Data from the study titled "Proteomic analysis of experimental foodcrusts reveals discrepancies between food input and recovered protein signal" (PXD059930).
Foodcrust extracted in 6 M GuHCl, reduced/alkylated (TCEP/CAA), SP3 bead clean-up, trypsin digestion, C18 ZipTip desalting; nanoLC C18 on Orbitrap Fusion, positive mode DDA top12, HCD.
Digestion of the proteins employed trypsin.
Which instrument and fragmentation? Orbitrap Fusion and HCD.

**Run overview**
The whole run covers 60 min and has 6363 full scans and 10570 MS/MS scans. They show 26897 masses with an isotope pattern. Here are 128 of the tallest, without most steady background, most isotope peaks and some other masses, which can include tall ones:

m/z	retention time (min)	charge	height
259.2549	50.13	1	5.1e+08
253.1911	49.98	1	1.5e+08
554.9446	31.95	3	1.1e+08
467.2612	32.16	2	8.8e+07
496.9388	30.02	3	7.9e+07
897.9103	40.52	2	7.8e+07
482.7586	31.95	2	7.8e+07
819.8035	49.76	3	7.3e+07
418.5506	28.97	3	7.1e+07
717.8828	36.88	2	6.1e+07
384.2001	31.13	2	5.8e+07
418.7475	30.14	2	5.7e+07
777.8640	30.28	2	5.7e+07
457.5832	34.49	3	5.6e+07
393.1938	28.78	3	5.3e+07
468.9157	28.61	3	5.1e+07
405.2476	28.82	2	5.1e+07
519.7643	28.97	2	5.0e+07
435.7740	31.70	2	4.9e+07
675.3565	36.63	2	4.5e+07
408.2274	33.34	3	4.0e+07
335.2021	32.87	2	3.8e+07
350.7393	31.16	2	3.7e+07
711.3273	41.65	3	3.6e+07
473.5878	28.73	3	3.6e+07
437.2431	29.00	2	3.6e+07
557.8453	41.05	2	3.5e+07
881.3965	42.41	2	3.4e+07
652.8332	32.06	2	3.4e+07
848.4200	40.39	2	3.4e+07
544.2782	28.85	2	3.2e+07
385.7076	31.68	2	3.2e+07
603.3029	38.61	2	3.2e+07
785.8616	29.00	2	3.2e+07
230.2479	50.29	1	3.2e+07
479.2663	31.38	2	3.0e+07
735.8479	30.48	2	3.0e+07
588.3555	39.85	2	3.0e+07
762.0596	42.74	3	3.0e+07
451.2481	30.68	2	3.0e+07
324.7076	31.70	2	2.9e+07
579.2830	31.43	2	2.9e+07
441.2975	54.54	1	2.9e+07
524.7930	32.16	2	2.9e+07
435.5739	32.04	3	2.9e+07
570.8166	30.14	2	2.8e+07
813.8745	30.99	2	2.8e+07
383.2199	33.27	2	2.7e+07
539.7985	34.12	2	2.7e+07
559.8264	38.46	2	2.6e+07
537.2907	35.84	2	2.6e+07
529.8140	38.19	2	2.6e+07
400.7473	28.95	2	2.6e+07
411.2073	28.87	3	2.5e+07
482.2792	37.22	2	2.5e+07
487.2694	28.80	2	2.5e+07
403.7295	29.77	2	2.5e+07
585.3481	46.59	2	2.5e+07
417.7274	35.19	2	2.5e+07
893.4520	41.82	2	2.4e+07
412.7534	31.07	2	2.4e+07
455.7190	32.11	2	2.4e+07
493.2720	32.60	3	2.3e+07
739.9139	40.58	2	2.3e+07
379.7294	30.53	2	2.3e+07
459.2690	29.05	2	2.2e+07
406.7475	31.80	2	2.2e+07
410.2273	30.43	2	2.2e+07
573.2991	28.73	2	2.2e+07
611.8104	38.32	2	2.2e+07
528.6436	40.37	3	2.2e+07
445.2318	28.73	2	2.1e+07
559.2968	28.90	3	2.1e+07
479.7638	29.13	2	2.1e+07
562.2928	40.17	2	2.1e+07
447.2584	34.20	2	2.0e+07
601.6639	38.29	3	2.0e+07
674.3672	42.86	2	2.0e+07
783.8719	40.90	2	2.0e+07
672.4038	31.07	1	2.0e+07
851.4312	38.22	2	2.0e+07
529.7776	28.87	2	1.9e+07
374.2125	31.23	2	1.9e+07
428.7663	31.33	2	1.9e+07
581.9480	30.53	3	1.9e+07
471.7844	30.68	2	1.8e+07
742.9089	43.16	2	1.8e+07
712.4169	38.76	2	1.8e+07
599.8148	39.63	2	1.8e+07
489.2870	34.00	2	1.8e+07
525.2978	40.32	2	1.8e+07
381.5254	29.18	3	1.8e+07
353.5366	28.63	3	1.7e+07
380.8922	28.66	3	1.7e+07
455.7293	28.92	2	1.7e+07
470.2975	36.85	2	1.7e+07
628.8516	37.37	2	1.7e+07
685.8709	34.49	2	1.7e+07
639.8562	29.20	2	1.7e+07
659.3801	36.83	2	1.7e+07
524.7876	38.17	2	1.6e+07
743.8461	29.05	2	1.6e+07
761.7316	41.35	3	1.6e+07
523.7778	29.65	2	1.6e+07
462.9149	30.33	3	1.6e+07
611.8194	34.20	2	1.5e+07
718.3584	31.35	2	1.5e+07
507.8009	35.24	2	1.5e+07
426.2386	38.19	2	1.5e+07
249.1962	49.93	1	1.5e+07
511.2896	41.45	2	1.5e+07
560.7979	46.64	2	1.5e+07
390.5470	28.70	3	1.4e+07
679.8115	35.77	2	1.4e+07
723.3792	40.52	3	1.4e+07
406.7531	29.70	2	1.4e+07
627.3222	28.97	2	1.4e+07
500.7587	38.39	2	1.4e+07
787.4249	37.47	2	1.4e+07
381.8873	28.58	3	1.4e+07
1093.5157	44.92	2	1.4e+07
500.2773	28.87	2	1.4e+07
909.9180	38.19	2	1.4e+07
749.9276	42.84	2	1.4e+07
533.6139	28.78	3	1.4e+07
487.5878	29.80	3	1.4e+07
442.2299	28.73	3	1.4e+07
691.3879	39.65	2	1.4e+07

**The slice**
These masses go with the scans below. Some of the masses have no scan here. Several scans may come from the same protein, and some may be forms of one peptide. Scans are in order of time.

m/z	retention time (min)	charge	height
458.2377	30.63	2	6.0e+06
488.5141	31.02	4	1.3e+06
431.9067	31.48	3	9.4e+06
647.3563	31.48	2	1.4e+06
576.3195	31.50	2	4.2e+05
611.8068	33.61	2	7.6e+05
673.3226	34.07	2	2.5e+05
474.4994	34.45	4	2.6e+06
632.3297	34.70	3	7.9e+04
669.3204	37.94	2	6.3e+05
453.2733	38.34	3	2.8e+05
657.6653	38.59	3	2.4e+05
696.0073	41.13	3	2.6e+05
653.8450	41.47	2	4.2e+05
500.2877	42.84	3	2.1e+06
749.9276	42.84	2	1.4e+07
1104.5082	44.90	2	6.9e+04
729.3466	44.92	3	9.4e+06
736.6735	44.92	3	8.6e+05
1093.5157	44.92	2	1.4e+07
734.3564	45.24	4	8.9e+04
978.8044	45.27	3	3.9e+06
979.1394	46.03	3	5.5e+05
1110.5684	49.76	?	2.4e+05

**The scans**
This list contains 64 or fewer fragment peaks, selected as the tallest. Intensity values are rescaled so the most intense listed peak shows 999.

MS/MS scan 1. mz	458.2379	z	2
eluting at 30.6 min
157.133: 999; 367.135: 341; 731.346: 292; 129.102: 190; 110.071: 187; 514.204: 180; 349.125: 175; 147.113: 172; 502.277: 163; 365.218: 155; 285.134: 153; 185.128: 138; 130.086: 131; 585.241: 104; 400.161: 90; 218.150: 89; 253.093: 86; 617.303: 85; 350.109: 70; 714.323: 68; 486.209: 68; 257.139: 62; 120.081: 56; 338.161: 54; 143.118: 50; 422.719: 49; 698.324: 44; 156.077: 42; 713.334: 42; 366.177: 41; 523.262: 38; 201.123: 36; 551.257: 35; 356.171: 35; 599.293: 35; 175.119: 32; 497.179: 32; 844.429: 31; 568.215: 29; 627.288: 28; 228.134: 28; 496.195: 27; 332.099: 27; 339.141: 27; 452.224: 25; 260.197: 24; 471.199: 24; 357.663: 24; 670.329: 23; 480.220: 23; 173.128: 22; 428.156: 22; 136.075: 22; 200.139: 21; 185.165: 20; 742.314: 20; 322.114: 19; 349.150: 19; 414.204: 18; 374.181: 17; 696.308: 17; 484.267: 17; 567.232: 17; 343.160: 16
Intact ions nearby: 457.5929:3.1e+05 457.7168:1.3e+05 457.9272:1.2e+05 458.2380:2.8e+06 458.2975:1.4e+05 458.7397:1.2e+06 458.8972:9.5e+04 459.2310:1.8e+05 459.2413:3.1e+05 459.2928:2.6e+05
Peptide call: ALNDHFAK, probability 0.99
Source protein: Glyceraldehyde-3-phosphate dehydrogenase (A3FMH0)
Fragment annotation:
157.133: 999 a2+; 367.135: 341 internal NDH; 731.346: 292 y6+; 129.102: 190 y1-H2O+; 110.071: 187 immonium H; 514.204: 180 internal NDHF; 349.125: 175 none; 147.113: 172 y1+; 502.277: 163 y4+; 365.218: 155 y3+; 285.134: 153 internal HF; 185.128: 138 b2+; 130.086: 131 y1-NH3+; 585.241: 104 none; 400.161: 90 internal DHF; 218.150: 89 y2+; 253.093: 86 internal DH; 617.303: 85 y5+; 350.109: 70 none; 714.323: 68 y6-NH3+; 486.209: 68 none; 257.139: 62 internal HF-CO; 120.081: 56 immonium F; 338.161: 54 none; 143.118: 50 none; 422.719: 49 y7++; 698.324: 44 b6+; 156.077: 42 none; 713.334: 42 y6-H2O+; 366.177: 41 y6++; 523.262: 38 a5+; 201.123: 36 y2-NH3+; 551.257: 35 b5+; 356.171: 35 internal HFA; 599.293: 35 y5-H2O+; 175.119: 32 none; 497.179: 32 none; 844.429: 31 y7+; 568.215: 29 none; 627.288: 28 none; 228.134: 28 internal LN; 496.195: 27 none; 332.099: 27 none; 339.141: 27 none; 452.224: 25 none; 260.197: 24 none; 471.199: 24 internal DHFA; 357.663: 24 y6-NH3++; 670.329: 23 a6+; 480.220: 23 internal LNDH; 173.128: 22 none; 428.156: 22 none; 136.075: 22 none; 200.139: 21 y2-H2O+; 185.165: 20 none; 742.314: 20 none; 322.114: 19 none; 349.150: 19 none; 414.204: 18 none; 374.181: 17 none; 696.308: 17 none; 484.267: 17 y4-H2O+; 567.232: 17 none; 343.160: 16 internal LND

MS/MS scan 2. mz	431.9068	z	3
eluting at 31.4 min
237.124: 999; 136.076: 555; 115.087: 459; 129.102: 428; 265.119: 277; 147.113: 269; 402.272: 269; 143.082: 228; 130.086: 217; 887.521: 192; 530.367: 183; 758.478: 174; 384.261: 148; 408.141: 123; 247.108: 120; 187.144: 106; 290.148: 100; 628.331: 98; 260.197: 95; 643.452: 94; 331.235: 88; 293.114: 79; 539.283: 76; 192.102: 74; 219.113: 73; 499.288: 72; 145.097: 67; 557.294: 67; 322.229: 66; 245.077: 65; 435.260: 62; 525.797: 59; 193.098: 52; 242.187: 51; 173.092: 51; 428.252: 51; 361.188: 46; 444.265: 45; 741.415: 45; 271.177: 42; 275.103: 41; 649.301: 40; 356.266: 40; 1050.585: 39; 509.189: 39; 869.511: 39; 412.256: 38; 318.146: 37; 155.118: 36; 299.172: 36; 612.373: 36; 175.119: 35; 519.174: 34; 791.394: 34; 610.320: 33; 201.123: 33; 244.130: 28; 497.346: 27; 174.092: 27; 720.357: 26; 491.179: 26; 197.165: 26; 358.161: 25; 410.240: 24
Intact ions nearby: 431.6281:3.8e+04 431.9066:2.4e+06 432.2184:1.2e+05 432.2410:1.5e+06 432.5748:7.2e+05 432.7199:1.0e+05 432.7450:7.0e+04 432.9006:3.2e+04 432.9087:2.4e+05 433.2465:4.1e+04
Peptide call: AATYEDIKAAIK, probability 0.99
Source protein: Glyceraldehyde-3-phosphate dehydrogenase (A3FMH0)
Fragment annotation:
237.124: 999 internal TY-CO; 136.076: 555 immonium Y; 115.087: 459 a2+; 129.102: 428 y1-H2O+; 265.119: 277 internal TY; 147.113: 269 y1+; 402.272: 269 y4+; 143.082: 228 b2+; 130.086: 217 y1-NH3+; 887.521: 192 y8+; 530.367: 183 y5+; 758.478: 174 y7+; 384.261: 148 y4-H2O+; 408.141: 123 internal YED; 247.108: 120 internal TY-H2O; 187.144: 106 none; 290.148: 100 none; 628.331: 98 none; 260.197: 95 y2+; 643.452: 94 y6+; 331.235: 88 y3+; 293.114: 79 internal YE; 539.283: 76 none; 192.102: 74 none; 219.113: 73 none; 499.288: 72 none; 145.097: 67 internal AT-CO; 557.294: 67 none; 322.229: 66 y6++; 245.077: 65 internal ED; 435.260: 62 y8-H2O++; 525.797: 59 y9++; 193.098: 52 none; 242.187: 51 y2-H2O+; 173.092: 51 internal AT; 428.252: 51 internal DIKA; 361.188: 46 none; 444.265: 45 y8++; 741.415: 45 none; 271.177: 42 internal KAA; 275.103: 41 internal YE-H2O; 649.301: 40 none; 356.266: 40 none; 1050.585: 39 y9+; 509.189: 39 internal TYED; 869.511: 39 y8-H2O+; 412.256: 38 none; 318.146: 37 none; 155.118: 36 none; 299.172: 36 none; 612.373: 36 none; 175.119: 35 none; 519.174: 34 none; 791.394: 34 none; 610.320: 33 none; 201.123: 33 none; 244.130: 28 b3+; 497.346: 27 none; 174.092: 27 none; 720.357: 26 none; 491.179: 26 none; 197.165: 26 none; 358.161: 25 internal EDI; 410.240: 24 none

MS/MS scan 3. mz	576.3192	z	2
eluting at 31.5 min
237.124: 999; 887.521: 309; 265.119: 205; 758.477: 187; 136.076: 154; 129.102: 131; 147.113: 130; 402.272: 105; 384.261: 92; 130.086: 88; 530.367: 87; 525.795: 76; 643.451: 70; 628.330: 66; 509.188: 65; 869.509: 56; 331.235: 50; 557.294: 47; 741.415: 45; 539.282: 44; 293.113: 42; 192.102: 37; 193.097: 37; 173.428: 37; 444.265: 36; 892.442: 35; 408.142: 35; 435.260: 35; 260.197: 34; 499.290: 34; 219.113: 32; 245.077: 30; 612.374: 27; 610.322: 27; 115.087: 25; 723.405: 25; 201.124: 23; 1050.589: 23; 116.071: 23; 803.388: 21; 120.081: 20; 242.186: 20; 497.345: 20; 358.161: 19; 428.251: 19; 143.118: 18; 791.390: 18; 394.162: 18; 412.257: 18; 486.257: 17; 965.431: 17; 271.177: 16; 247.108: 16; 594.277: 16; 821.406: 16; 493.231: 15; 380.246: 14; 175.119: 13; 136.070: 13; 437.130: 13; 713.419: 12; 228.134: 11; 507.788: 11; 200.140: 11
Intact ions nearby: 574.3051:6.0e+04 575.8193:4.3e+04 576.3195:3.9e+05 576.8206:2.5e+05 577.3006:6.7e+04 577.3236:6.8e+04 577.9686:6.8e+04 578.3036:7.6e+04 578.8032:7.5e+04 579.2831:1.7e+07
Relative to scan 2, this peptide measures about 142.07 Da lighter. The two peak together, so the shorter may have broken off the longer in the ion source. Shared peaks include that scan's y4+, y5+, y6+, y7+, y8+, y8++, y9+ and y9++.
Peptide call: TYEDIKAAIK, probability 0.99
Source protein: Glyceraldehyde-3-phosphate dehydrogenase (A3FMH0)
Fragment annotation:
237.124: 999 a2+; 887.521: 309 y8+; 265.119: 205 b2+; 758.477: 187 y7+; 136.076: 154 immonium Y; 129.102: 131 y1-H2O+; 147.113: 130 y1+; 402.272: 105 y4+; 384.261: 92 y4-H2O+; 130.086: 88 y1-NH3+; 530.367: 87 y5+; 525.795: 76 y9++; 643.451: 70 y6+; 628.330: 66 none; 509.188: 65 b4+; 869.509: 56 y8-H2O+; 331.235: 50 y3+; 557.294: 47 none; 741.415: 45 none; 539.282: 44 none; 293.113: 42 internal YE; 192.102: 37 none; 193.097: 37 none; 173.428: 37 none; 444.265: 36 y8++; 892.442: 35 b8+; 408.142: 35 internal YED; 435.260: 35 y8-H2O++; 260.197: 34 y2+; 499.290: 34 none; 219.113: 32 none; 245.077: 30 internal ED; 612.374: 27 none; 610.322: 27 none; 115.087: 25 none; 723.405: 25 none; 201.124: 23 none; 1050.589: 23 y9+; 116.071: 23 none; 803.388: 21 b7-H2O+; 120.081: 20 none; 242.186: 20 y2-H2O+; 497.345: 20 none; 358.161: 19 internal EDI; 428.251: 19 internal DIKA; 143.118: 18 none; 791.390: 18 none; 394.162: 18 b3+; 412.257: 18 none; 486.257: 17 internal EDIK; 965.431: 17 none; 271.177: 16 internal KAA; 247.108: 16 b2-H2O+; 594.277: 16 none; 821.406: 16 b7+; 493.231: 15 none; 380.246: 14 none; 175.119: 13 none; 136.070: 13 none; 437.130: 13 none; 713.419: 12 none; 228.134: 11 none; 507.788: 11 none; 200.140: 11 internal KA

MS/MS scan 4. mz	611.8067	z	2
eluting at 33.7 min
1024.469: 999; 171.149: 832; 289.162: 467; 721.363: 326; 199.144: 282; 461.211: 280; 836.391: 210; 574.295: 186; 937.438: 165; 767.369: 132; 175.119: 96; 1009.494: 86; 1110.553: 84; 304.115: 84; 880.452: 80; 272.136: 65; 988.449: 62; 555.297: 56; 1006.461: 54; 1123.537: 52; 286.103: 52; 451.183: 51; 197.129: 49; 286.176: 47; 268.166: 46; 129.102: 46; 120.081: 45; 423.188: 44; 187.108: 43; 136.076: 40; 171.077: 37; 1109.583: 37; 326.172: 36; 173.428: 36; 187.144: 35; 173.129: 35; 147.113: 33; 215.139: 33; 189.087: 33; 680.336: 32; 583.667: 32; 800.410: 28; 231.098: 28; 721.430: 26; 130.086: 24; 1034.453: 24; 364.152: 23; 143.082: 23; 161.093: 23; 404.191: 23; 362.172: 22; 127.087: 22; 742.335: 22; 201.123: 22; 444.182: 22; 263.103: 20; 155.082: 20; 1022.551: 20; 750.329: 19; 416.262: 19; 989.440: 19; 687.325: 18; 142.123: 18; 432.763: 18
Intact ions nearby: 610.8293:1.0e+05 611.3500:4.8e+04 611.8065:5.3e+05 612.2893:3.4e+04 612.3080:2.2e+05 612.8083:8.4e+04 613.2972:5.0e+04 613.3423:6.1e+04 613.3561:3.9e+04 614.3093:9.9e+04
Peptide call: VVSTDFIGDNR, probability 0.99
Source protein: Glyceraldehyde-3-phosphate dehydrogenase (A3FMH0)
Fragment annotation:
1024.469: 999 y9+; 171.149: 832 a2+; 289.162: 467 y2+; 721.363: 326 y6+; 199.144: 282 b2+; 461.211: 280 y4+; 836.391: 210 y7+; 574.295: 186 y5+; 937.438: 165 y8+; 767.369: 132 none; 175.119: 96 y1+; 1009.494: 86 none; 1110.553: 84 none; 304.115: 84 internal STD; 880.452: 80 none; 272.136: 65 y2-NH3+; 988.449: 62 none; 555.297: 56 none; 1006.461: 54 y9-H2O+; 1123.537: 52 y10+; 286.103: 52 internal STD-H2O; 451.183: 51 internal STDF; 197.129: 49 none; 286.176: 47 b3+; 268.166: 46 b3-H2O+; 129.102: 46 none; 120.081: 45 immonium F; 423.188: 44 none; 187.108: 43 internal VS; 136.076: 40 none; 171.077: 37 internal ST-H2O; 1109.583: 37 none; 326.172: 36 none; 173.428: 36 none; 187.144: 35 none; 173.129: 35 none; 147.113: 33 none; 215.139: 33 none; 189.087: 33 internal ST; 680.336: 32 none; 583.667: 32 none; 800.410: 28 none; 231.098: 28 none; 721.430: 26 none; 130.086: 24 none; 1034.453: 24 none; 364.152: 23 internal TDF; 143.082: 23 none; 161.093: 23 internal ST-CO; 404.191: 23 y3+; 362.172: 22 none; 127.087: 22 none; 742.335: 22 none; 201.123: 22 none; 444.182: 22 y4-NH3+; 263.103: 20 internal DF; 155.082: 20 none; 1022.551: 20 none; 750.329: 19 none; 416.262: 19 none; 989.440: 19 none; 687.325: 18 none; 142.123: 18 none; 432.763: 18 none

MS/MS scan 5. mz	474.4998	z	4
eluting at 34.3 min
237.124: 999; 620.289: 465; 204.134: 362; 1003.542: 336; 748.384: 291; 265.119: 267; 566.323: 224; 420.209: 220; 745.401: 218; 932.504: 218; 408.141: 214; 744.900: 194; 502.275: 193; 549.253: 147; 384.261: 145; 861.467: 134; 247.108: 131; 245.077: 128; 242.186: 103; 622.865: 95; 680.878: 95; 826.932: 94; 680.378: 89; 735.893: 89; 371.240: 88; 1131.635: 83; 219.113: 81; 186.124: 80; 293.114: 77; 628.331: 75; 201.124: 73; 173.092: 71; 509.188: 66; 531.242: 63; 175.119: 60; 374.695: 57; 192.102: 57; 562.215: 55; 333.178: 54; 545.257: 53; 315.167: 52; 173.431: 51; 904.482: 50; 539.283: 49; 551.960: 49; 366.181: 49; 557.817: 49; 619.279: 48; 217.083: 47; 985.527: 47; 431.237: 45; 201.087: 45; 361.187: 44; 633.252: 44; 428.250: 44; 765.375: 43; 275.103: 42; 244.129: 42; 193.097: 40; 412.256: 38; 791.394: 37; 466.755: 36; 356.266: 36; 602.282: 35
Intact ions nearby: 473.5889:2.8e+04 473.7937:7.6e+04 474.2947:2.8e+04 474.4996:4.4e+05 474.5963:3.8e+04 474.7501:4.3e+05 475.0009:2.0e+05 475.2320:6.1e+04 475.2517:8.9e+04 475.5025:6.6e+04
Compared with scan 2, the neutral mass is about 601.27 Da heavier. The peaks in common include scan 2's b3+. Moved by the same mass: scan 2's y1+ to 748.384 (y7+ here), y2+ to 861.467 (y8+ here), y3+ to 932.504 (y9+ here), y4+ to 1003.542 (y10+ here), y5+ to 1131.635 (y11+ here).
Peptide call: AATYEDIKAAIKAESEGK, probability 0.99
Source protein: Glyceraldehyde-3-phosphate dehydrogenase (A3FMH0)
Fragment annotation:
237.124: 999 internal TY-CO; 620.289: 465 y6+; 204.134: 362 y2+; 1003.542: 336 y10+; 748.384: 291 y7+; 265.119: 267 internal TY; 566.323: 224 y11++; 420.209: 220 y4+; 745.401: 218 y14++ isotope; 932.504: 218 y9+; 408.141: 214 internal YED; 744.900: 194 y14++; 502.275: 193 y10++; 549.253: 147 y5+; 384.261: 145 internal IKAA; 861.467: 134 y8+; 247.108: 131 internal TY-H2O; 245.077: 128 internal ED; 242.186: 103 internal IK; 622.865: 95 y12++; 680.878: 95 y13++ isotope; 826.932: 94 none; 680.378: 89 y13++; 735.893: 89 y14-H2O++; 371.240: 88 none; 1131.635: 83 y11+; 219.113: 81 none; 186.124: 80 y2-H2O+; 293.114: 77 internal YE; 628.331: 75 none; 201.124: 73 none; 173.092: 71 internal AT; 509.188: 66 internal TYED; 531.242: 63 y5-H2O+; 175.119: 60 none; 374.695: 57 y7++; 192.102: 57 none; 562.215: 55 none; 333.178: 54 y3+; 545.257: 53 none; 315.167: 52 y3-H2O+; 173.431: 51 none; 904.482: 50 none; 539.283: 49 none; 551.960: 49 none; 366.181: 49 y7-NH3++; 557.817: 49 none; 619.279: 48 none; 217.083: 47 internal ES; 985.527: 47 y10-H2O+; 431.237: 45 y8++; 201.087: 45 internal AE; 361.187: 44 none; 633.252: 44 b6-H2O+; 428.250: 44 internal DIKA; 765.375: 43 none; 275.103: 42 internal YE-H2O; 244.129: 42 b3+; 193.097: 40 none; 412.256: 38 none; 791.394: 37 none; 466.755: 36 y9++; 356.266: 36 none; 602.282: 35 y6-H2O+

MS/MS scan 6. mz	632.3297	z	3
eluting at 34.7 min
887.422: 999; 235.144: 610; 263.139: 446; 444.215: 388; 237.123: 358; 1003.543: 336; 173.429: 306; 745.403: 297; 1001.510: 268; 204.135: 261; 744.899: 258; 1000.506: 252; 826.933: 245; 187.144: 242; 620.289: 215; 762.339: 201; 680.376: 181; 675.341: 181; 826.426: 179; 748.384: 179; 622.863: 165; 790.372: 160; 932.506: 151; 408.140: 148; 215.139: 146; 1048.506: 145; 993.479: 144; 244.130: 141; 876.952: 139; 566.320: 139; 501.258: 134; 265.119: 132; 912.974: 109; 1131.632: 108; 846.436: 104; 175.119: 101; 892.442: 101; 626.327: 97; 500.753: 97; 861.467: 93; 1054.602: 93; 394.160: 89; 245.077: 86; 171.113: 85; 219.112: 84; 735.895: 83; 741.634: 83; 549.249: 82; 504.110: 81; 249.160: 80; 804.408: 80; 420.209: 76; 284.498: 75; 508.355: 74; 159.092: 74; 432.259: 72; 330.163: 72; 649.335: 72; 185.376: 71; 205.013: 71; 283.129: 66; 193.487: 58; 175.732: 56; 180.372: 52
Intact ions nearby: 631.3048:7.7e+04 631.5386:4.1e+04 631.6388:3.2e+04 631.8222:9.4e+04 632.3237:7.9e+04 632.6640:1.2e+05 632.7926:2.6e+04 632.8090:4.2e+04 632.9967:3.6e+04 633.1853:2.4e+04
The same neutral mass as scan 5, in a different charge state and at about the same time. Recurring here: scan 5's y8+, y9+, y10+, y11+, y11++, y12++, y13++ and y14++.
Peptide call: AATYEDIKAAIKAESEGK, probability 0.99
Source protein: Glyceraldehyde-3-phosphate dehydrogenase (A3FMH0)
Fragment annotation:
887.422: 999 none; 235.144: 610 none; 263.139: 446 none; 444.215: 388 none; 237.123: 358 none; 1003.543: 336 y10+; 173.429: 306 none; 745.403: 297 y14++ isotope; 1001.510: 268 none; 204.135: 261 y2+; 744.899: 258 y14++; 1000.506: 252 none; 826.933: 245 y15++ isotope; 187.144: 242 none; 620.289: 215 y6+; 762.339: 201 none; 680.376: 181 y13++; 675.341: 181 none; 826.426: 179 y15++; 748.384: 179 y7+; 622.863: 165 y12++; 790.372: 160 none; 932.506: 151 y9+; 408.140: 148 internal YED; 215.139: 146 none; 1048.506: 145 none; 993.479: 144 none; 244.130: 141 b3+; 876.952: 139 y16++; 566.320: 139 y11++; 501.258: 134 none; 265.119: 132 none; 912.974: 109 none; 1131.632: 108 y11+; 846.436: 104 b16++; 175.119: 101 none; 892.442: 101 b8+; 626.327: 97 parent-H2O+++; 500.753: 97 none; 861.467: 93 y8+; 1054.602: 93 none; 394.160: 89 internal TYE; 245.077: 86 none; 171.113: 85 none; 219.112: 84 none; 735.895: 83 y14-H2O++; 741.634: 83 none; 549.249: 82 y5+; 504.110: 81 none; 249.160: 80 none; 804.408: 80 none; 420.209: 76 y4+; 284.498: 75 none; 508.355: 74 none; 159.092: 74 none; 432.259: 72 none; 330.163: 72 none; 649.335: 72 none; 185.376: 71 none; 205.013: 71 none; 283.129: 66 none; 193.487: 58 none; 175.732: 56 none; 180.372: 52 none

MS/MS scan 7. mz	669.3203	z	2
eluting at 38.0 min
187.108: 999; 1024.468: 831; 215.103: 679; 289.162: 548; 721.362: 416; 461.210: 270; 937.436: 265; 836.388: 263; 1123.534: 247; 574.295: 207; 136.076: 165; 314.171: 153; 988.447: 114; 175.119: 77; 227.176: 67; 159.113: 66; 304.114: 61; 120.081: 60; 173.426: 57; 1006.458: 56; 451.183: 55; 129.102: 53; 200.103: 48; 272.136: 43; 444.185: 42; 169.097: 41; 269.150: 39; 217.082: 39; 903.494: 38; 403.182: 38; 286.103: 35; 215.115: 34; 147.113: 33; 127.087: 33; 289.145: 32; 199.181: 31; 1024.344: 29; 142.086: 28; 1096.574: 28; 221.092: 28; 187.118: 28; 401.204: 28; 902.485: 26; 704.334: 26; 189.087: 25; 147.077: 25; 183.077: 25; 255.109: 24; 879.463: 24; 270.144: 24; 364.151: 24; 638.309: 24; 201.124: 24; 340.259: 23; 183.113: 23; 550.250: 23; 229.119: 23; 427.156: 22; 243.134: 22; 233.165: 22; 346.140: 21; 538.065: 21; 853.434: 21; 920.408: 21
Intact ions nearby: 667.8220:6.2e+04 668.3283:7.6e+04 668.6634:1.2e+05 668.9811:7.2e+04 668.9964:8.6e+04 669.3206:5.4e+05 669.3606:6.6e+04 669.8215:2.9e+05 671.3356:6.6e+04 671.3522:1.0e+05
Against scan 4, the neutral mass is about 115.03 Da heavier. Shared peaks include scan 4's y2+, y4+, y5+, y6+, y7+, y8+, y9+ and y10+. Shifted by that mass: scan 4's b2+ to 314.171 (b3+ here), b3+ to 401.204 (b4+ here).
Peptide call: DVVSTDFIGDNR, probability 0.99
Source protein: Glyceraldehyde-3-phosphate dehydrogenase (A3FMH0)
Fragment annotation:
187.108: 999 a2+; 1024.468: 831 y9+; 215.103: 679 b2+; 289.162: 548 y2+; 721.362: 416 y6+; 461.210: 270 y4+; 937.436: 265 y8+; 836.388: 263 y7+; 1123.534: 247 y10+; 574.295: 207 y5+; 136.076: 165 none; 314.171: 153 b3+; 988.447: 114 none; 175.119: 77 y1+; 227.176: 67 none; 159.113: 66 none; 304.114: 61 internal STD; 120.081: 60 immonium F; 173.426: 57 none; 1006.458: 56 y9-H2O+; 451.183: 55 internal STDF; 129.102: 53 none; 200.103: 48 none; 272.136: 43 y2-NH3+; 444.185: 42 y4-NH3+; 169.097: 41 none; 269.150: 39 none; 217.082: 39 internal TD; 903.494: 38 none; 403.182: 38 internal VSTD; 286.103: 35 internal STD-H2O; 215.115: 34 none; 147.113: 33 none; 127.087: 33 none; 289.145: 32 none; 199.181: 31 none; 1024.344: 29 none; 142.086: 28 none; 1096.574: 28 none; 221.092: 28 none; 187.118: 28 none; 401.204: 28 b4+; 902.485: 26 none; 704.334: 26 y6-NH3+; 189.087: 25 internal ST; 147.077: 25 none; 183.077: 25 none; 255.109: 24 none; 879.463: 24 none; 270.144: 24 none; 364.151: 24 internal TDF; 638.309: 24 none; 201.124: 24 none; 340.259: 23 none; 183.113: 23 none; 550.250: 23 none; 229.119: 23 none; 427.156: 22 none; 243.134: 22 none; 233.165: 22 none; 346.140: 21 internal TDF-H2O; 538.065: 21 none; 853.434: 21 none; 920.408: 21 y8-NH3+

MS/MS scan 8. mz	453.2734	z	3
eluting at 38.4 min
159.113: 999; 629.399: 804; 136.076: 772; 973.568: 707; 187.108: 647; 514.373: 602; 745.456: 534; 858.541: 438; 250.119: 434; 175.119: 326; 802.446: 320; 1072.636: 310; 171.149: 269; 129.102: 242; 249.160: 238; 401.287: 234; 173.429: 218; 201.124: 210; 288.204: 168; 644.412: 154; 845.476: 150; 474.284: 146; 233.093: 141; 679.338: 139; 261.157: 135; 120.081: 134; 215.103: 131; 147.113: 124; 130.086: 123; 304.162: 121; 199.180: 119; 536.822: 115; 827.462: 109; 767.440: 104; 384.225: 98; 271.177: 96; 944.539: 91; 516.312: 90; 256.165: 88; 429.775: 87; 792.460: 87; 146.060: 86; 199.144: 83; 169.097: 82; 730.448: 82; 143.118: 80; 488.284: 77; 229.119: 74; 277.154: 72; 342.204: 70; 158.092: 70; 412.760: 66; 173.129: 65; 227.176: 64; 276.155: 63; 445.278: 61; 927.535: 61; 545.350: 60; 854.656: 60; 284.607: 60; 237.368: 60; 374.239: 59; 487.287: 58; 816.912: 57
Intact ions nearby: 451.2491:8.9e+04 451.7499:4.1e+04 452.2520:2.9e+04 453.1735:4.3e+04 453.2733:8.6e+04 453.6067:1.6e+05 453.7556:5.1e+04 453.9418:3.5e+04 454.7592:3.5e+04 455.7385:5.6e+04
Peptide call: VSVVDLTVRLEK, probability 0.99
Source protein: Glyceraldehyde-3-phosphate dehydrogenase (A3FMH0)
Fragment annotation:
159.113: 999 a2+; 629.399: 804 none; 136.076: 772 none; 973.568: 707 y8+; 187.108: 647 b2+; 514.373: 602 none; 745.456: 534 y6+; 858.541: 438 y7+; 250.119: 434 none; 175.119: 326 none; 802.446: 320 none; 1072.636: 310 y9+; 171.149: 269 none; 129.102: 242 y1-H2O+; 249.160: 238 none; 401.287: 234 none; 173.429: 218 none; 201.124: 210 none; 288.204: 168 none; 644.412: 154 y5+; 845.476: 150 none; 474.284: 146 none; 233.093: 141 none; 679.338: 139 none; 261.157: 135 none; 120.081: 134 none; 215.103: 131 none; 147.113: 124 y1+; 130.086: 123 y1-NH3+; 304.162: 121 none; 199.180: 119 none; 536.822: 115 y9++; 827.462: 109 none; 767.440: 104 none; 384.225: 98 none; 271.177: 96 none; 944.539: 91 none; 516.312: 90 none; 256.165: 88 none; 429.775: 87 y7++; 792.460: 87 none; 146.060: 86 none; 199.144: 83 none; 169.097: 82 b2-H2O+; 730.448: 82 none; 143.118: 80 none; 488.284: 77 none; 229.119: 74 none; 277.154: 72 none; 342.204: 70 none; 158.092: 70 none; 412.760: 66 none; 173.129: 65 none; 227.176: 64 none; 276.155: 63 y2+; 445.278: 61 none; 927.535: 61 none; 545.350: 60 none; 854.656: 60 none; 284.607: 60 none; 237.368: 60 none; 374.239: 59 none; 487.287: 58 y8++; 816.912: 57 none

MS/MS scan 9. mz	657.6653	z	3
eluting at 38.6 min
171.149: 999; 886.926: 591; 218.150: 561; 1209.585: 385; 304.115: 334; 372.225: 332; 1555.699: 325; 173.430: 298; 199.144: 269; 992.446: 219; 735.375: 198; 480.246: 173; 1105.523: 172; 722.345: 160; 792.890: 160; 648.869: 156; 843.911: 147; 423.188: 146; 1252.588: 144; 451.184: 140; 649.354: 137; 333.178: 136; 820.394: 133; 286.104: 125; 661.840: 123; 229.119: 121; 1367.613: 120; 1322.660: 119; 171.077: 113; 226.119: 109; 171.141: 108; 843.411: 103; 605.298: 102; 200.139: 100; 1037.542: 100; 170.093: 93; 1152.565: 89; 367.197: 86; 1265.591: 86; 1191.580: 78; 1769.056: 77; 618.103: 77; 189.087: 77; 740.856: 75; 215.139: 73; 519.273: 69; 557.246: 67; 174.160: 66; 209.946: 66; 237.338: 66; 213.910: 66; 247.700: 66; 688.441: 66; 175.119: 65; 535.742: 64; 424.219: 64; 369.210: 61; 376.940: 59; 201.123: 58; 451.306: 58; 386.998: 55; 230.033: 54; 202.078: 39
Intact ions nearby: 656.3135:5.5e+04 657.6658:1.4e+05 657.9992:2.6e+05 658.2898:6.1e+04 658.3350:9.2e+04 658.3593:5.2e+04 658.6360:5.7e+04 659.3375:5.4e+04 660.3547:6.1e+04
Relative to scan 4, this peptide measures about 748.38 Da heavier. Recurring here: scan 4's b2+. Shifted by that mass: scan 4's y2+ to 1037.542 (y9+ here), y3+ to 1152.565 (y10+ here), y4+ to 1209.585 (y11+ here), y5+ to 1322.660 (y12+ here).
Peptide call: VVSTDFIGDNRSSIFDAK, probability 0.99
Source protein: Glyceraldehyde-3-phosphate dehydrogenase (A3FMH0)
Fragment annotation:
171.149: 999 a2+; 886.926: 591 y16++; 218.150: 561 y2+; 1209.585: 385 y11+; 304.115: 334 internal STD; 372.225: 332 none; 1555.699: 325 none; 173.430: 298 none; 199.144: 269 b2+; 992.446: 219 none; 735.375: 198 y13++; 480.246: 173 y4+; 1105.523: 172 none; 722.345: 160 none; 792.890: 160 y14++; 648.869: 156 none; 843.911: 147 y15++ isotope; 423.188: 146 none; 1252.588: 144 none; 451.184: 140 internal STDF; 649.354: 137 none; 333.178: 136 y3+; 820.394: 133 none; 286.104: 125 internal STD-H2O; 661.840: 123 y12++; 229.119: 121 none; 1367.613: 120 none; 1322.660: 119 y12+; 171.077: 113 internal ST-H2O; 226.119: 109 none; 171.141: 108 none; 843.411: 103 y15++; 605.298: 102 y11++; 200.139: 100 y2-H2O+; 1037.542: 100 y9+; 170.093: 93 none; 1152.565: 89 y10+; 367.197: 86 none; 1265.591: 86 none; 1191.580: 78 y11-H2O+; 1769.056: 77 none; 618.103: 77 none; 189.087: 77 internal ST; 740.856: 75 none; 215.139: 73 none; 519.273: 69 y9++; 557.246: 67 none; 174.160: 66 none; 209.946: 66 none; 237.338: 66 none; 213.910: 66 none; 247.700: 66 none; 688.441: 66 none; 175.119: 65 none; 535.742: 64 none; 424.219: 64 none; 369.210: 61 b4-H2O+; 376.940: 59 none; 201.123: 58 y2-NH3+; 451.306: 58 none; 386.998: 55 none; 230.033: 54 none; 202.078: 39 none

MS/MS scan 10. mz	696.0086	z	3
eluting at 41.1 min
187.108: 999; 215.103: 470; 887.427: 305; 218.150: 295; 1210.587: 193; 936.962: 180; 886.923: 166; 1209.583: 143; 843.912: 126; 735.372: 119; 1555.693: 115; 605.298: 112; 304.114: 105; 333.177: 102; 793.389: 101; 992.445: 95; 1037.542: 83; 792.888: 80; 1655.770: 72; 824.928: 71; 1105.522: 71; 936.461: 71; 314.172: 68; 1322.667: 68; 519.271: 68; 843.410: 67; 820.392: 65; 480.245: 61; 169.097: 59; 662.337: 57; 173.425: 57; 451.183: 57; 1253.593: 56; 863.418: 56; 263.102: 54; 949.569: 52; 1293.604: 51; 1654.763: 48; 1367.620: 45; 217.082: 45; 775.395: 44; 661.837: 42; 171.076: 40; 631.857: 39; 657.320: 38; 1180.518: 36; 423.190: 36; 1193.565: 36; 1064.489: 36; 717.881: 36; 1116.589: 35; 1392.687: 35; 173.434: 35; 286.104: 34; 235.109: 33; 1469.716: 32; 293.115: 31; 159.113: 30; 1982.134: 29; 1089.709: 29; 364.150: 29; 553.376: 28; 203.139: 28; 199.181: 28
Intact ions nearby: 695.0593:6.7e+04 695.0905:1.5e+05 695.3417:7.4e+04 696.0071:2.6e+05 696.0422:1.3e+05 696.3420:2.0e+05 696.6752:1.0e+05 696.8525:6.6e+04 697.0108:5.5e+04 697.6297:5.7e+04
Against scan 9, the neutral mass is about 115.03 Da heavier. The peaks in common include scan 9's y11+, y11++, y12+, y12++, y13++, y14++, y15++ and y16++. Shifted by that mass: that scan's b2+ to 314.172 (b3+ here).
Peptide call: DVVSTDFIGDNRSSIFDAK, probability 0.99
Source protein: Glyceraldehyde-3-phosphate dehydrogenase (A3FMH0)
Fragment annotation:
187.108: 999 a2+; 215.103: 470 b2+; 887.427: 305 y16++ isotope; 218.150: 295 y2+; 1210.587: 193 y11+ isotope; 936.962: 180 none; 886.923: 166 y16++; 1209.583: 143 y11+; 843.912: 126 y15++ isotope; 735.372: 119 y13++; 1555.693: 115 none; 605.298: 112 y11++; 304.114: 105 internal STD; 333.177: 102 y3+; 793.389: 101 y14++ isotope; 992.445: 95 none; 1037.542: 83 y9+; 792.888: 80 y14++; 1655.770: 72 none; 824.928: 71 none; 1105.522: 71 none; 936.461: 71 y17++; 314.172: 68 b3+; 1322.667: 68 y12+; 519.271: 68 y9++; 843.410: 67 y15++; 820.392: 65 none; 480.245: 61 y4+; 169.097: 59 none; 662.337: 57 y12++ isotope; 173.425: 57 none; 451.183: 57 internal STDF; 1253.593: 56 none; 863.418: 56 none; 263.102: 54 internal DF; 949.569: 52 none; 1293.604: 51 none; 1654.763: 48 none; 1367.620: 45 none; 217.082: 45 internal TD; 775.395: 44 none; 661.837: 42 y12++; 171.076: 40 none; 631.857: 39 none; 657.320: 38 none; 1180.518: 36 none; 423.190: 36 none; 1193.565: 36 none; 1064.489: 36 none; 717.881: 36 none; 1116.589: 35 none; 1392.687: 35 none; 173.434: 35 none; 286.104: 34 internal STD-H2O; 235.109: 33 internal DF-CO; 1469.716: 32 none; 293.115: 31 none; 159.113: 30 none; 1982.134: 29 none; 1089.709: 29 none; 364.150: 29 internal TDF; 553.376: 28 none; 203.139: 28 none; 199.181: 28 none

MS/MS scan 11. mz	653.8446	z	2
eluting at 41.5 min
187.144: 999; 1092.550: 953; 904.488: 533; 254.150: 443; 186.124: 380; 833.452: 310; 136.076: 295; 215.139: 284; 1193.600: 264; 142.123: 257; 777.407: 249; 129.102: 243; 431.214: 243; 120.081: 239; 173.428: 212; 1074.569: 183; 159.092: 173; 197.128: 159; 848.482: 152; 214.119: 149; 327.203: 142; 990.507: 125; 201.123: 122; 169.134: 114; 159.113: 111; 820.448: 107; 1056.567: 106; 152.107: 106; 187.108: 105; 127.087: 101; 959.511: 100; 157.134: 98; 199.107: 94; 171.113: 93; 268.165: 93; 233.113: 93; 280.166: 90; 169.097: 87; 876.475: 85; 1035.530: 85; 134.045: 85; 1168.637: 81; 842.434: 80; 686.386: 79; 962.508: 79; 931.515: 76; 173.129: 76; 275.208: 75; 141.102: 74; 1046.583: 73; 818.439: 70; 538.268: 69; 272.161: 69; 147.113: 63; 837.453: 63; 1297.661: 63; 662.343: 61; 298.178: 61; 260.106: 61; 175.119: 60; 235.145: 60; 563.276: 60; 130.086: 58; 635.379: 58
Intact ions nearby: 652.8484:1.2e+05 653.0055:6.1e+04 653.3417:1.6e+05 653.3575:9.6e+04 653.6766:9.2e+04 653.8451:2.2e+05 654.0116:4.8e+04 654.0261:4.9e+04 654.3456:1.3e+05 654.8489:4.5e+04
Peptide call: LTGMAFRVPTVD, probability 0.99
Source protein: Glyceraldehyde-3-phosphate dehydrogenase (A3FMH0)
Fragment annotation:
187.144: 999 a2+; 1092.550: 953 y10+; 904.488: 533 y8+; 254.150: 443 b3-H2O+; 186.124: 380 none; 833.452: 310 y7+; 136.076: 295 none; 215.139: 284 b2+; 1193.600: 264 y11+; 142.123: 257 none; 777.407: 249 b7+; 129.102: 243 none; 431.214: 243 y4+; 120.081: 239 immonium F; 173.428: 212 none; 1074.569: 183 b10+; 159.092: 173 none; 197.128: 159 b2-H2O+; 848.482: 152 a8+; 214.119: 149 none; 327.203: 142 none; 990.507: 125 none; 201.123: 122 internal TV; 169.134: 114 none; 159.113: 111 none; 820.448: 107 none; 1056.567: 106 b10-H2O+; 152.107: 106 none; 187.108: 105 none; 127.087: 101 none; 959.511: 100 none; 157.134: 98 none; 199.107: 94 internal PT; 171.113: 93 internal PT-CO; 268.165: 93 none; 233.113: 93 y2+; 280.166: 90 internal VPT-H2O; 169.097: 87 none; 876.475: 85 b8+; 1035.530: 85 y9+; 134.045: 85 y1+; 1168.637: 81 none; 842.434: 80 none; 686.386: 79 y6+; 962.508: 79 none; 931.515: 76 none; 173.129: 76 internal TV-CO; 275.208: 75 none; 141.102: 74 none; 1046.583: 73 a10+; 818.439: 70 none; 538.268: 69 y10-NH3++; 272.161: 69 b3+; 147.113: 63 none; 837.453: 63 none; 1297.661: 63 none; 662.343: 61 none; 298.178: 61 internal VPT; 260.106: 61 internal GMA; 175.119: 60 none; 235.145: 60 none; 563.276: 60 none; 130.086: 58 none; 635.379: 58 none

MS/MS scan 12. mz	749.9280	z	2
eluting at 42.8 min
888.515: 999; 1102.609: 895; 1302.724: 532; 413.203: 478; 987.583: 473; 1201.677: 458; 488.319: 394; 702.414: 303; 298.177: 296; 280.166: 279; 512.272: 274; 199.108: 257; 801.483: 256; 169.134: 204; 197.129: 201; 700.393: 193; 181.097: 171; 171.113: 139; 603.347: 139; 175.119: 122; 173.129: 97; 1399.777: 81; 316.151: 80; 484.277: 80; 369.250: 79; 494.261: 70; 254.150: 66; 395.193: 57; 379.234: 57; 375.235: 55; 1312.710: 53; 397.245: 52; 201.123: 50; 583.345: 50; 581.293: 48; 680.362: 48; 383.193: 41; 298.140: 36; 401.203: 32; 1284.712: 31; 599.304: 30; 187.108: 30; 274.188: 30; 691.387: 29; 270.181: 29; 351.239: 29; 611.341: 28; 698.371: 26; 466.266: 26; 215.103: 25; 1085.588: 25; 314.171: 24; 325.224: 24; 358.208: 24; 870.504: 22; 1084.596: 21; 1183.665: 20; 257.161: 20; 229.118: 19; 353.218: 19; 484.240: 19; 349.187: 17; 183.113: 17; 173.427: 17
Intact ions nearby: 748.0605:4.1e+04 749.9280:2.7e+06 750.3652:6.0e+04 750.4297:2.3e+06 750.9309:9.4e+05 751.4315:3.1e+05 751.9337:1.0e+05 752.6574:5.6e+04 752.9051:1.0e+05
Peptide call: VPTVDVSVVDLTVR, probability 0.99
Source protein: Glyceraldehyde-3-phosphate dehydrogenase (A3FMH0)
Fragment annotation:
888.515: 999 y8+; 1102.609: 895 y10+; 1302.724: 532 y12+; 413.203: 478 internal PTVD; 987.583: 473 y9+; 1201.677: 458 y11+; 488.319: 394 y4+; 702.414: 303 y6+; 298.177: 296 b3+; 280.166: 279 b3-H2O+; 512.272: 274 b5+; 199.108: 257 internal PT; 801.483: 256 y7+; 169.134: 204 a2+; 197.129: 201 b2+; 700.393: 193 y13++; 181.097: 171 internal PT-H2O; 171.113: 139 internal PT-CO; 603.347: 139 y5+; 175.119: 122 y1+; 173.129: 97 internal TV-CO; 1399.777: 81 y13+; 316.151: 80 internal TVD; 484.277: 80 a5+; 369.250: 79 a4+; 494.261: 70 b5-H2O+; 254.150: 66 none; 395.193: 57 none; 379.234: 57 b4-H2O+; 375.235: 55 y3+; 1312.710: 53 none; 397.245: 52 b4+; 201.123: 50 internal TV; 583.345: 50 a6+; 581.293: 48 none; 680.362: 48 b7-H2O+; 383.193: 41 none; 298.140: 36 internal TVD-H2O; 401.203: 32 internal VDVS; 1284.712: 31 y12-H2O+; 599.304: 30 internal PTVDVS; 187.108: 30 internal VS; 274.188: 30 y2+; 691.387: 29 y13-H2O++; 270.181: 29 a3+; 351.239: 29 none; 611.341: 28 b6+; 698.371: 26 b7+; 466.266: 26 none; 215.103: 25 internal VD; 1085.588: 25 y10-NH3+; 314.171: 24 internal VDV; 325.224: 24 none; 358.208: 24 y3-NH3+; 870.504: 22 y8-H2O+; 1084.596: 21 y10-H2O+; 1183.665: 20 y11-H2O+; 257.161: 20 y2-NH3+; 229.118: 19 internal DL; 353.218: 19 none; 484.240: 19 none; 349.187: 17 none; 183.113: 17 internal TV-H2O; 173.427: 17 none

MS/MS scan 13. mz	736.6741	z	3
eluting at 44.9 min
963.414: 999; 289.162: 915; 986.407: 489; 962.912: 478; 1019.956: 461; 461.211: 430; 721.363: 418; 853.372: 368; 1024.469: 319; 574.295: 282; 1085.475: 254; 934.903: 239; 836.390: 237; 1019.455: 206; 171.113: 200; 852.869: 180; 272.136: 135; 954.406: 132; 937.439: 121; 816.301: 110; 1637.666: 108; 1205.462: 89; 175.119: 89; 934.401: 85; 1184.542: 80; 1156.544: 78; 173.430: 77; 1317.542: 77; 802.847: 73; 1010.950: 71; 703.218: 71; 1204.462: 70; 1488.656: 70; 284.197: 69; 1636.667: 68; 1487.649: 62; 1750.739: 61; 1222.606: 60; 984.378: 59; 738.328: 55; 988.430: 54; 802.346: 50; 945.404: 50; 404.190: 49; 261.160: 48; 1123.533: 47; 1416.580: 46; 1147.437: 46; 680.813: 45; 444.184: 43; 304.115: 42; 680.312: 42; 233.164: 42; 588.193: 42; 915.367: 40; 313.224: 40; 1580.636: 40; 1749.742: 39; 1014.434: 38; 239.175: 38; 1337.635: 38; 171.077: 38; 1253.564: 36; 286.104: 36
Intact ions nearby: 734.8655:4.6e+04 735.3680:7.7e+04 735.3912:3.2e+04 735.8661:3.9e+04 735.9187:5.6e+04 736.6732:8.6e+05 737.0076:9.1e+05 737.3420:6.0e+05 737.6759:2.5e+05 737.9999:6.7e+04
Against scan 7, this peptide measures about 870.37 Da heavier. Recurring here: scan 7's y2+, y4+, y5+, y6+, y7+, y8+, y9+ and y10+. Moved by the same mass: scan 7's b2+ to 1085.475 (b10+ here), b3+ to 1184.542 (b11+ here).
Peptide call: GILGYTEDDVVSTDFIGDNR, carrying a sodium ion in place of a proton (+21.982 Da) at an undetermined site, probability 0.90
Source protein: Glyceraldehyde-3-phosphate dehydrogenase (A3FMH0)
Fragment annotation:
963.414: 999 y17++ isotope; 289.162: 915 y2+; 986.407: 489 b9+; 962.912: 478 y17++; 1019.956: 461 y18++ isotope; 461.211: 430 y4+; 721.363: 418 y6+; 853.372: 368 b8-H2O+; 1024.469: 319 y9+; 574.295: 282 y5+; 1085.475: 254 b10+; 934.903: 239 none; 836.390: 237 y7+; 1019.455: 206 y18++; 171.113: 200 b2+; 852.869: 180 y15++; 272.136: 135 y2-NH3+; 954.406: 132 y17-NH3++; 937.439: 121 y8+; 816.301: 110 none; 1637.666: 108 none; 1205.462: 89 none; 175.119: 89 y1+; 934.401: 85 y16++; 1184.542: 80 b11+; 1156.544: 78 a11+; 173.430: 77 none; 1317.542: 77 none; 802.847: 73 y14++ isotope; 1010.950: 71 y18-NH3++; 703.218: 71 none; 1204.462: 70 none; 1488.656: 70 b14+ isotope; 284.197: 69 b3+; 1636.667: 68 none; 1487.649: 62 b14+; 1750.739: 61 none; 1222.606: 60 y11+; 984.378: 59 none; 738.328: 55 none; 988.430: 54 none; 802.346: 50 y14++; 945.404: 50 none; 404.190: 49 y3+; 261.160: 48 internal FI; 1123.533: 47 y10+; 1416.580: 46 none; 1147.437: 46 none; 680.813: 45 none; 444.184: 43 y4-NH3+; 304.115: 42 internal STD; 680.312: 42 none; 233.164: 42 internal FI-CO; 588.193: 42 none; 915.367: 40 none; 313.224: 40 none; 1580.636: 40 none; 1749.742: 39 none; 1014.434: 38 none; 239.175: 38 none; 1337.635: 38 y12+; 171.077: 38 none; 1253.564: 36 b12-H2O+; 286.104: 36 internal STD-H2O

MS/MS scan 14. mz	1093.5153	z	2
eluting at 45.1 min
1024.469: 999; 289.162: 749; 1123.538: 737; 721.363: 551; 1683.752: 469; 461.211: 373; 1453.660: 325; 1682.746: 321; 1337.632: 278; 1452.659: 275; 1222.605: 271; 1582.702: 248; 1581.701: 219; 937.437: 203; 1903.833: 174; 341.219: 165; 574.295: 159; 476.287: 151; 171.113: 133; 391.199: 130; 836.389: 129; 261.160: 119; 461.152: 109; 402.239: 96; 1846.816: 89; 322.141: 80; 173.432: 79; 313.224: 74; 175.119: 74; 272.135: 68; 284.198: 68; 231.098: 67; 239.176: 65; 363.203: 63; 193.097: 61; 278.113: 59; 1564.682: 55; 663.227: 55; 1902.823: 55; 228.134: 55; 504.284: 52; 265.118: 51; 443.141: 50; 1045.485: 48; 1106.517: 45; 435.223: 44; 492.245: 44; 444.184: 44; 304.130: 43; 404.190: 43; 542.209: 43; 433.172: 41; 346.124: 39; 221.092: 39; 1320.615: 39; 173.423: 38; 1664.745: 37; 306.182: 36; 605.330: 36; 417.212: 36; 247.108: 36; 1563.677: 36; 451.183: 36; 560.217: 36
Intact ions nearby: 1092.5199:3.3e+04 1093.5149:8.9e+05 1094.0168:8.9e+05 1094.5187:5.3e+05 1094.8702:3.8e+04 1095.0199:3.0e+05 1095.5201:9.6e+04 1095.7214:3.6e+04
Compared with scan 13, the neutral mass is about 21.98 Da lighter. Shared peaks include that scan's y5+, y6+, y7+, y8+, y9+, y10+, y11+ and y12+.
Peptide call: GILGYTEDDVVSTDFIGDNR, probability 0.99
Source protein: Glyceraldehyde-3-phosphate dehydrogenase (A3FMH0)
Fragment annotation:
1024.469: 999 y9+; 289.162: 749 y2+; 1123.538: 737 y10+; 721.363: 551 y6+; 1683.752: 469 y15+ isotope; 461.211: 373 y4+; 1453.660: 325 y13+ isotope; 1682.746: 321 y15+; 1337.632: 278 y12+; 1452.659: 275 y13+; 1222.605: 271 y11+; 1582.702: 248 y14+ isotope; 1581.701: 219 y14+; 937.437: 203 y8+; 1903.833: 174 none; 341.219: 165 b4+; 574.295: 159 y5+; 476.287: 151 a5+; 171.113: 133 b2+; 391.199: 130 none; 836.389: 129 y7+; 261.160: 119 internal FI; 461.152: 109 internal TEDD; 402.239: 96 none; 1846.816: 89 none; 322.141: 80 internal GYT; 173.432: 79 none; 313.224: 74 a4+; 175.119: 74 y1+; 272.135: 68 y2-NH3+; 284.198: 68 b3+; 231.098: 67 internal TE; 239.176: 65 none; 363.203: 63 none; 193.097: 61 internal GY-CO; 278.113: 59 none; 1564.682: 55 y14-NH3+; 663.227: 55 none; 1902.823: 55 y17+; 228.134: 55 none; 504.284: 52 b5+; 265.118: 51 internal YT; 443.141: 50 none; 1045.485: 48 b10-H2O+; 1106.517: 45 y10-NH3+; 435.223: 44 internal LGYT; 492.245: 44 none; 444.184: 44 y4-NH3+; 304.130: 43 internal GYT-H2O; 404.190: 43 y3+; 542.209: 43 none; 433.172: 41 none; 346.124: 39 internal TED; 221.092: 39 internal GY; 1320.615: 39 y12-NH3+; 173.423: 38 none; 1664.745: 37 y15-H2O+; 306.182: 36 none; 605.330: 36 b6+; 417.212: 36 none; 247.108: 36 internal YT-H2O; 1563.677: 36 none; 451.183: 36 internal GYTE; 560.217: 36 none

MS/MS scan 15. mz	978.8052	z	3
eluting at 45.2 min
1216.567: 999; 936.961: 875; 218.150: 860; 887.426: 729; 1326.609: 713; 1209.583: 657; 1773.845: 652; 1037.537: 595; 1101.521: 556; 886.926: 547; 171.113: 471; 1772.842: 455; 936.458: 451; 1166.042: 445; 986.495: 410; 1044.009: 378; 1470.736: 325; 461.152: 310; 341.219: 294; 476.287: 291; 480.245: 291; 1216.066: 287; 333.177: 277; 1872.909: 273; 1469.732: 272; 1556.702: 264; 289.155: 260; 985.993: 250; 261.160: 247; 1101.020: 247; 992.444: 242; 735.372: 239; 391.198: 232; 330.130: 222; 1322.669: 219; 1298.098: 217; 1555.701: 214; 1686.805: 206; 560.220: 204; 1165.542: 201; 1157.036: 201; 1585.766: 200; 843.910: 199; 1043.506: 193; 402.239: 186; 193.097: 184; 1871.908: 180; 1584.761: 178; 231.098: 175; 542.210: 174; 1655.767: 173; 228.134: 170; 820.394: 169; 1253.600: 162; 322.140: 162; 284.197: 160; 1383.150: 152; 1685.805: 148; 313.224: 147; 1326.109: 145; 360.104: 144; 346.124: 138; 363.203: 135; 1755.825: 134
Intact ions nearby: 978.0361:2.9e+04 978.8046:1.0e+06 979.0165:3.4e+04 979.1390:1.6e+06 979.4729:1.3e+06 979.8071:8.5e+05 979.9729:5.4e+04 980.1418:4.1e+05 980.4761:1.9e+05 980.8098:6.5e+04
Compared with scan 14, this peptide measures about 748.38 Da heavier. Recurring here: scan 14's b2+, b3+ and b4+. Moved by the same mass: that scan's y2+ to 1037.537 (y9+ here), y4+ to 1209.583 (y11+ here), y5+ to 1322.669 (y12+ here), y6+ to 1469.732 (y13+ here), y7+ to 1584.761 (y14+ here).
Peptide call: GILGYTEDDVVSTDFIGDNRSSIFDAK, probability 0.99
Source protein: Glyceraldehyde-3-phosphate dehydrogenase (A3FMH0)
Fragment annotation:
1216.567: 999 none; 936.961: 875 y17++ isotope; 218.150: 860 y2+; 887.426: 729 y16++ isotope; 1326.609: 713 none; 1209.583: 657 y11+; 1773.845: 652 y16+ isotope; 1037.537: 595 y9+; 1101.521: 556 y20++ isotope; 886.926: 547 y16++; 171.113: 471 b2+; 1772.842: 455 y16+; 936.458: 451 y17++; 1166.042: 445 y21++ isotope; 986.495: 410 y18++ isotope; 1044.009: 378 y19++ isotope; 1470.736: 325 y13+ isotope; 461.152: 310 internal TEDD; 341.219: 294 b4+; 476.287: 291 none; 480.245: 291 y4+; 1216.066: 287 y22++; 333.177: 277 y3+; 1872.909: 273 y17+ isotope; 1469.732: 272 y13+; 1556.702: 264 none; 289.155: 260 none; 985.993: 250 y18++; 261.160: 247 none; 1101.020: 247 y20++; 992.444: 242 none; 735.372: 239 y13++; 391.198: 232 none; 330.130: 222 internal DDV; 1322.669: 219 y12+; 1298.098: 217 none; 1555.701: 214 none; 1686.805: 206 y15+ isotope; 560.220: 204 none; 1165.542: 201 y21++; 1157.036: 201 y21-NH3++; 1585.766: 200 y14+ isotope; 843.910: 199 none; 1043.506: 193 y19++; 402.239: 186 none; 193.097: 184 none; 1871.908: 180 y17+; 1584.761: 178 y14+; 231.098: 175 none; 542.210: 174 none; 1655.767: 173 none; 228.134: 170 none; 820.394: 169 none; 1253.600: 162 none; 322.140: 162 internal GYT; 284.197: 160 b3+; 1383.150: 152 none; 1685.805: 148 y15+; 313.224: 147 a4+; 1326.109: 145 y24++; 360.104: 144 internal EDD; 346.124: 138 internal TED; 363.203: 135 none; 1755.825: 134 y16-NH3+

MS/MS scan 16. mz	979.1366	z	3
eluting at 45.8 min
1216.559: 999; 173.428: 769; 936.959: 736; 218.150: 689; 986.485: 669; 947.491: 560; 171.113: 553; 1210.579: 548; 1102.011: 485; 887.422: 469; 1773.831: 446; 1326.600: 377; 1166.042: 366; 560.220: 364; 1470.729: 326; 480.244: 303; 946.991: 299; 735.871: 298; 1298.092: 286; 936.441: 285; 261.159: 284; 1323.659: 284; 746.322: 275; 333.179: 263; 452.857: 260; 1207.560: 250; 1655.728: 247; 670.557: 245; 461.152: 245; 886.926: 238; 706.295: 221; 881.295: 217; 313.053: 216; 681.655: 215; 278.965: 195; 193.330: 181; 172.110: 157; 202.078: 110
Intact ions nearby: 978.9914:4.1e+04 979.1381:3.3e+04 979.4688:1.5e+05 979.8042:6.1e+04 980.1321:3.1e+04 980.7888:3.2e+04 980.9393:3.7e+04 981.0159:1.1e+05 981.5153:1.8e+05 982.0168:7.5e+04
Against scan 15, this peptide measures about 0.99 Da heavier. Shared peaks include scan 15's b2+, y2+, y3+ and y4+. Moved by the same mass, divided by the ion's charge: that scan's y11+ to 1210.579, y12+ to 1323.659, y13+ to 1470.729, y13++ to 735.871, y16+ to 1773.831.
Peptide call: GILGYTEDDVVSTDFIGDN[Deamidated]RSSIFDAK, probability 0.90
Source protein: Glyceraldehyde-3-phosphate dehydrogenase (A3FMH0)
Fragment annotation:
1216.559: 999 y22++; 173.428: 769 none; 936.959: 736 y17++; 218.150: 689 y2+; 986.485: 669 y18++; 947.491: 560 none; 171.113: 553 b2+; 1210.579: 548 y11+; 1102.011: 485 none; 887.422: 469 y16++; 1773.831: 446 y16+; 1326.600: 377 y24++; 1166.042: 366 y21++; 560.220: 364 none; 1470.729: 326 y13+; 480.244: 303 y4+; 946.991: 299 none; 735.871: 298 y13++; 1298.092: 286 y23++; 936.441: 285 none; 261.159: 284 internal FI; 1323.659: 284 y12+; 746.322: 275 none; 333.179: 263 y3+; 452.857: 260 none; 1207.560: 250 y22-H2O++; 1655.728: 247 none; 670.557: 245 none; 461.152: 245 internal TEDD; 886.926: 238 none; 706.295: 221 none; 881.295: 217 none; 313.053: 216 none; 681.655: 215 none; 278.965: 195 none; 193.330: 181 none; 172.110: 157 none; 202.078: 110 none

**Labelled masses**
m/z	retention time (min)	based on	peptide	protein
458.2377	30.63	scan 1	ALNDHFAK	Glyceraldehyde-3-phosphate dehydrogenase (A3FMH0)
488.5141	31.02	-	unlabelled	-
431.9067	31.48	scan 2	AATYEDIKAAIK	Glyceraldehyde-3-phosphate dehydrogenase (A3FMH0)
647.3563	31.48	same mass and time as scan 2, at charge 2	AATYEDIKAAIK	Glyceraldehyde-3-phosphate dehydrogenase (A3FMH0)
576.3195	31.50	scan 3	TYEDIKAAIK	Glyceraldehyde-3-phosphate dehydrogenase (A3FMH0)
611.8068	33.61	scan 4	VVSTDFIGDNR	Glyceraldehyde-3-phosphate dehydrogenase (A3FMH0)
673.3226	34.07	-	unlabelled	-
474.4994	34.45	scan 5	AATYEDIKAAIKAESEGK	Glyceraldehyde-3-phosphate dehydrogenase (A3FMH0)
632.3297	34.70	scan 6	AATYEDIKAAIKAESEGK	Glyceraldehyde-3-phosphate dehydrogenase (A3FMH0)
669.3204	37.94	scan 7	DVVSTDFIGDNR	Glyceraldehyde-3-phosphate dehydrogenase (A3FMH0)
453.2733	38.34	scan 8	VSVVDLTVRLEK	Glyceraldehyde-3-phosphate dehydrogenase (A3FMH0)
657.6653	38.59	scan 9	VVSTDFIGDNRSSIFDAK	Glyceraldehyde-3-phosphate dehydrogenase (A3FMH0)
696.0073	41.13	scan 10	DVVSTDFIGDNRSSIFDAK	Glyceraldehyde-3-phosphate dehydrogenase (A3FMH0)
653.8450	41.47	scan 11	LTGMAFRVPTVD	Glyceraldehyde-3-phosphate dehydrogenase (A3FMH0)
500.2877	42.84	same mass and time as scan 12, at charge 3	VPTVDVSVVDLTVR	Glyceraldehyde-3-phosphate dehydrogenase (A3FMH0)
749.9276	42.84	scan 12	VPTVDVSVVDLTVR	Glyceraldehyde-3-phosphate dehydrogenase (A3FMH0)
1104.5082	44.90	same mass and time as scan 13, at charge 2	GILGYTEDDVVSTDFIGDNR with a sodium ion in place of a proton (+21.982 Da) (unlocalised)	Glyceraldehyde-3-phosphate dehydrogenase (A3FMH0)
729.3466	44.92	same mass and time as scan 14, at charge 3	GILGYTEDDVVSTDFIGDNR	Glyceraldehyde-3-phosphate dehydrogenase (A3FMH0)
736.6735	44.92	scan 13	GILGYTEDDVVSTDFIGDNR and a sodium ion in place of a proton (+21.982 Da), position not fixed by the fragments	Glyceraldehyde-3-phosphate dehydrogenase (A3FMH0)
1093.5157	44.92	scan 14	GILGYTEDDVVSTDFIGDNR	Glyceraldehyde-3-phosphate dehydrogenase (A3FMH0)
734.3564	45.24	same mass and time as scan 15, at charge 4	GILGYTEDDVVSTDFIGDNRSSIFDAK	Glyceraldehyde-3-phosphate dehydrogenase (A3FMH0)
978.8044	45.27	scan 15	GILGYTEDDVVSTDFIGDNRSSIFDAK	Glyceraldehyde-3-phosphate dehydrogenase (A3FMH0)
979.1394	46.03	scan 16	GILGYTEDDVVSTDFIGDN[Deamidated]RSSIFDAK	Glyceraldehyde-3-phosphate dehydrogenase (A3FMH0)
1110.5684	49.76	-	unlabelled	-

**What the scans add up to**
- Scans 1, 2, 3, 4, 5, 6, 7, 8, 9, 10, 11, 12, 13, 14, 15 and 16: 13 peptides of Glyceraldehyde-3-phosphate dehydrogenase (A3FMH0). These scans cover residues 230-271, 274-300 and 304-311 of its 337 residues.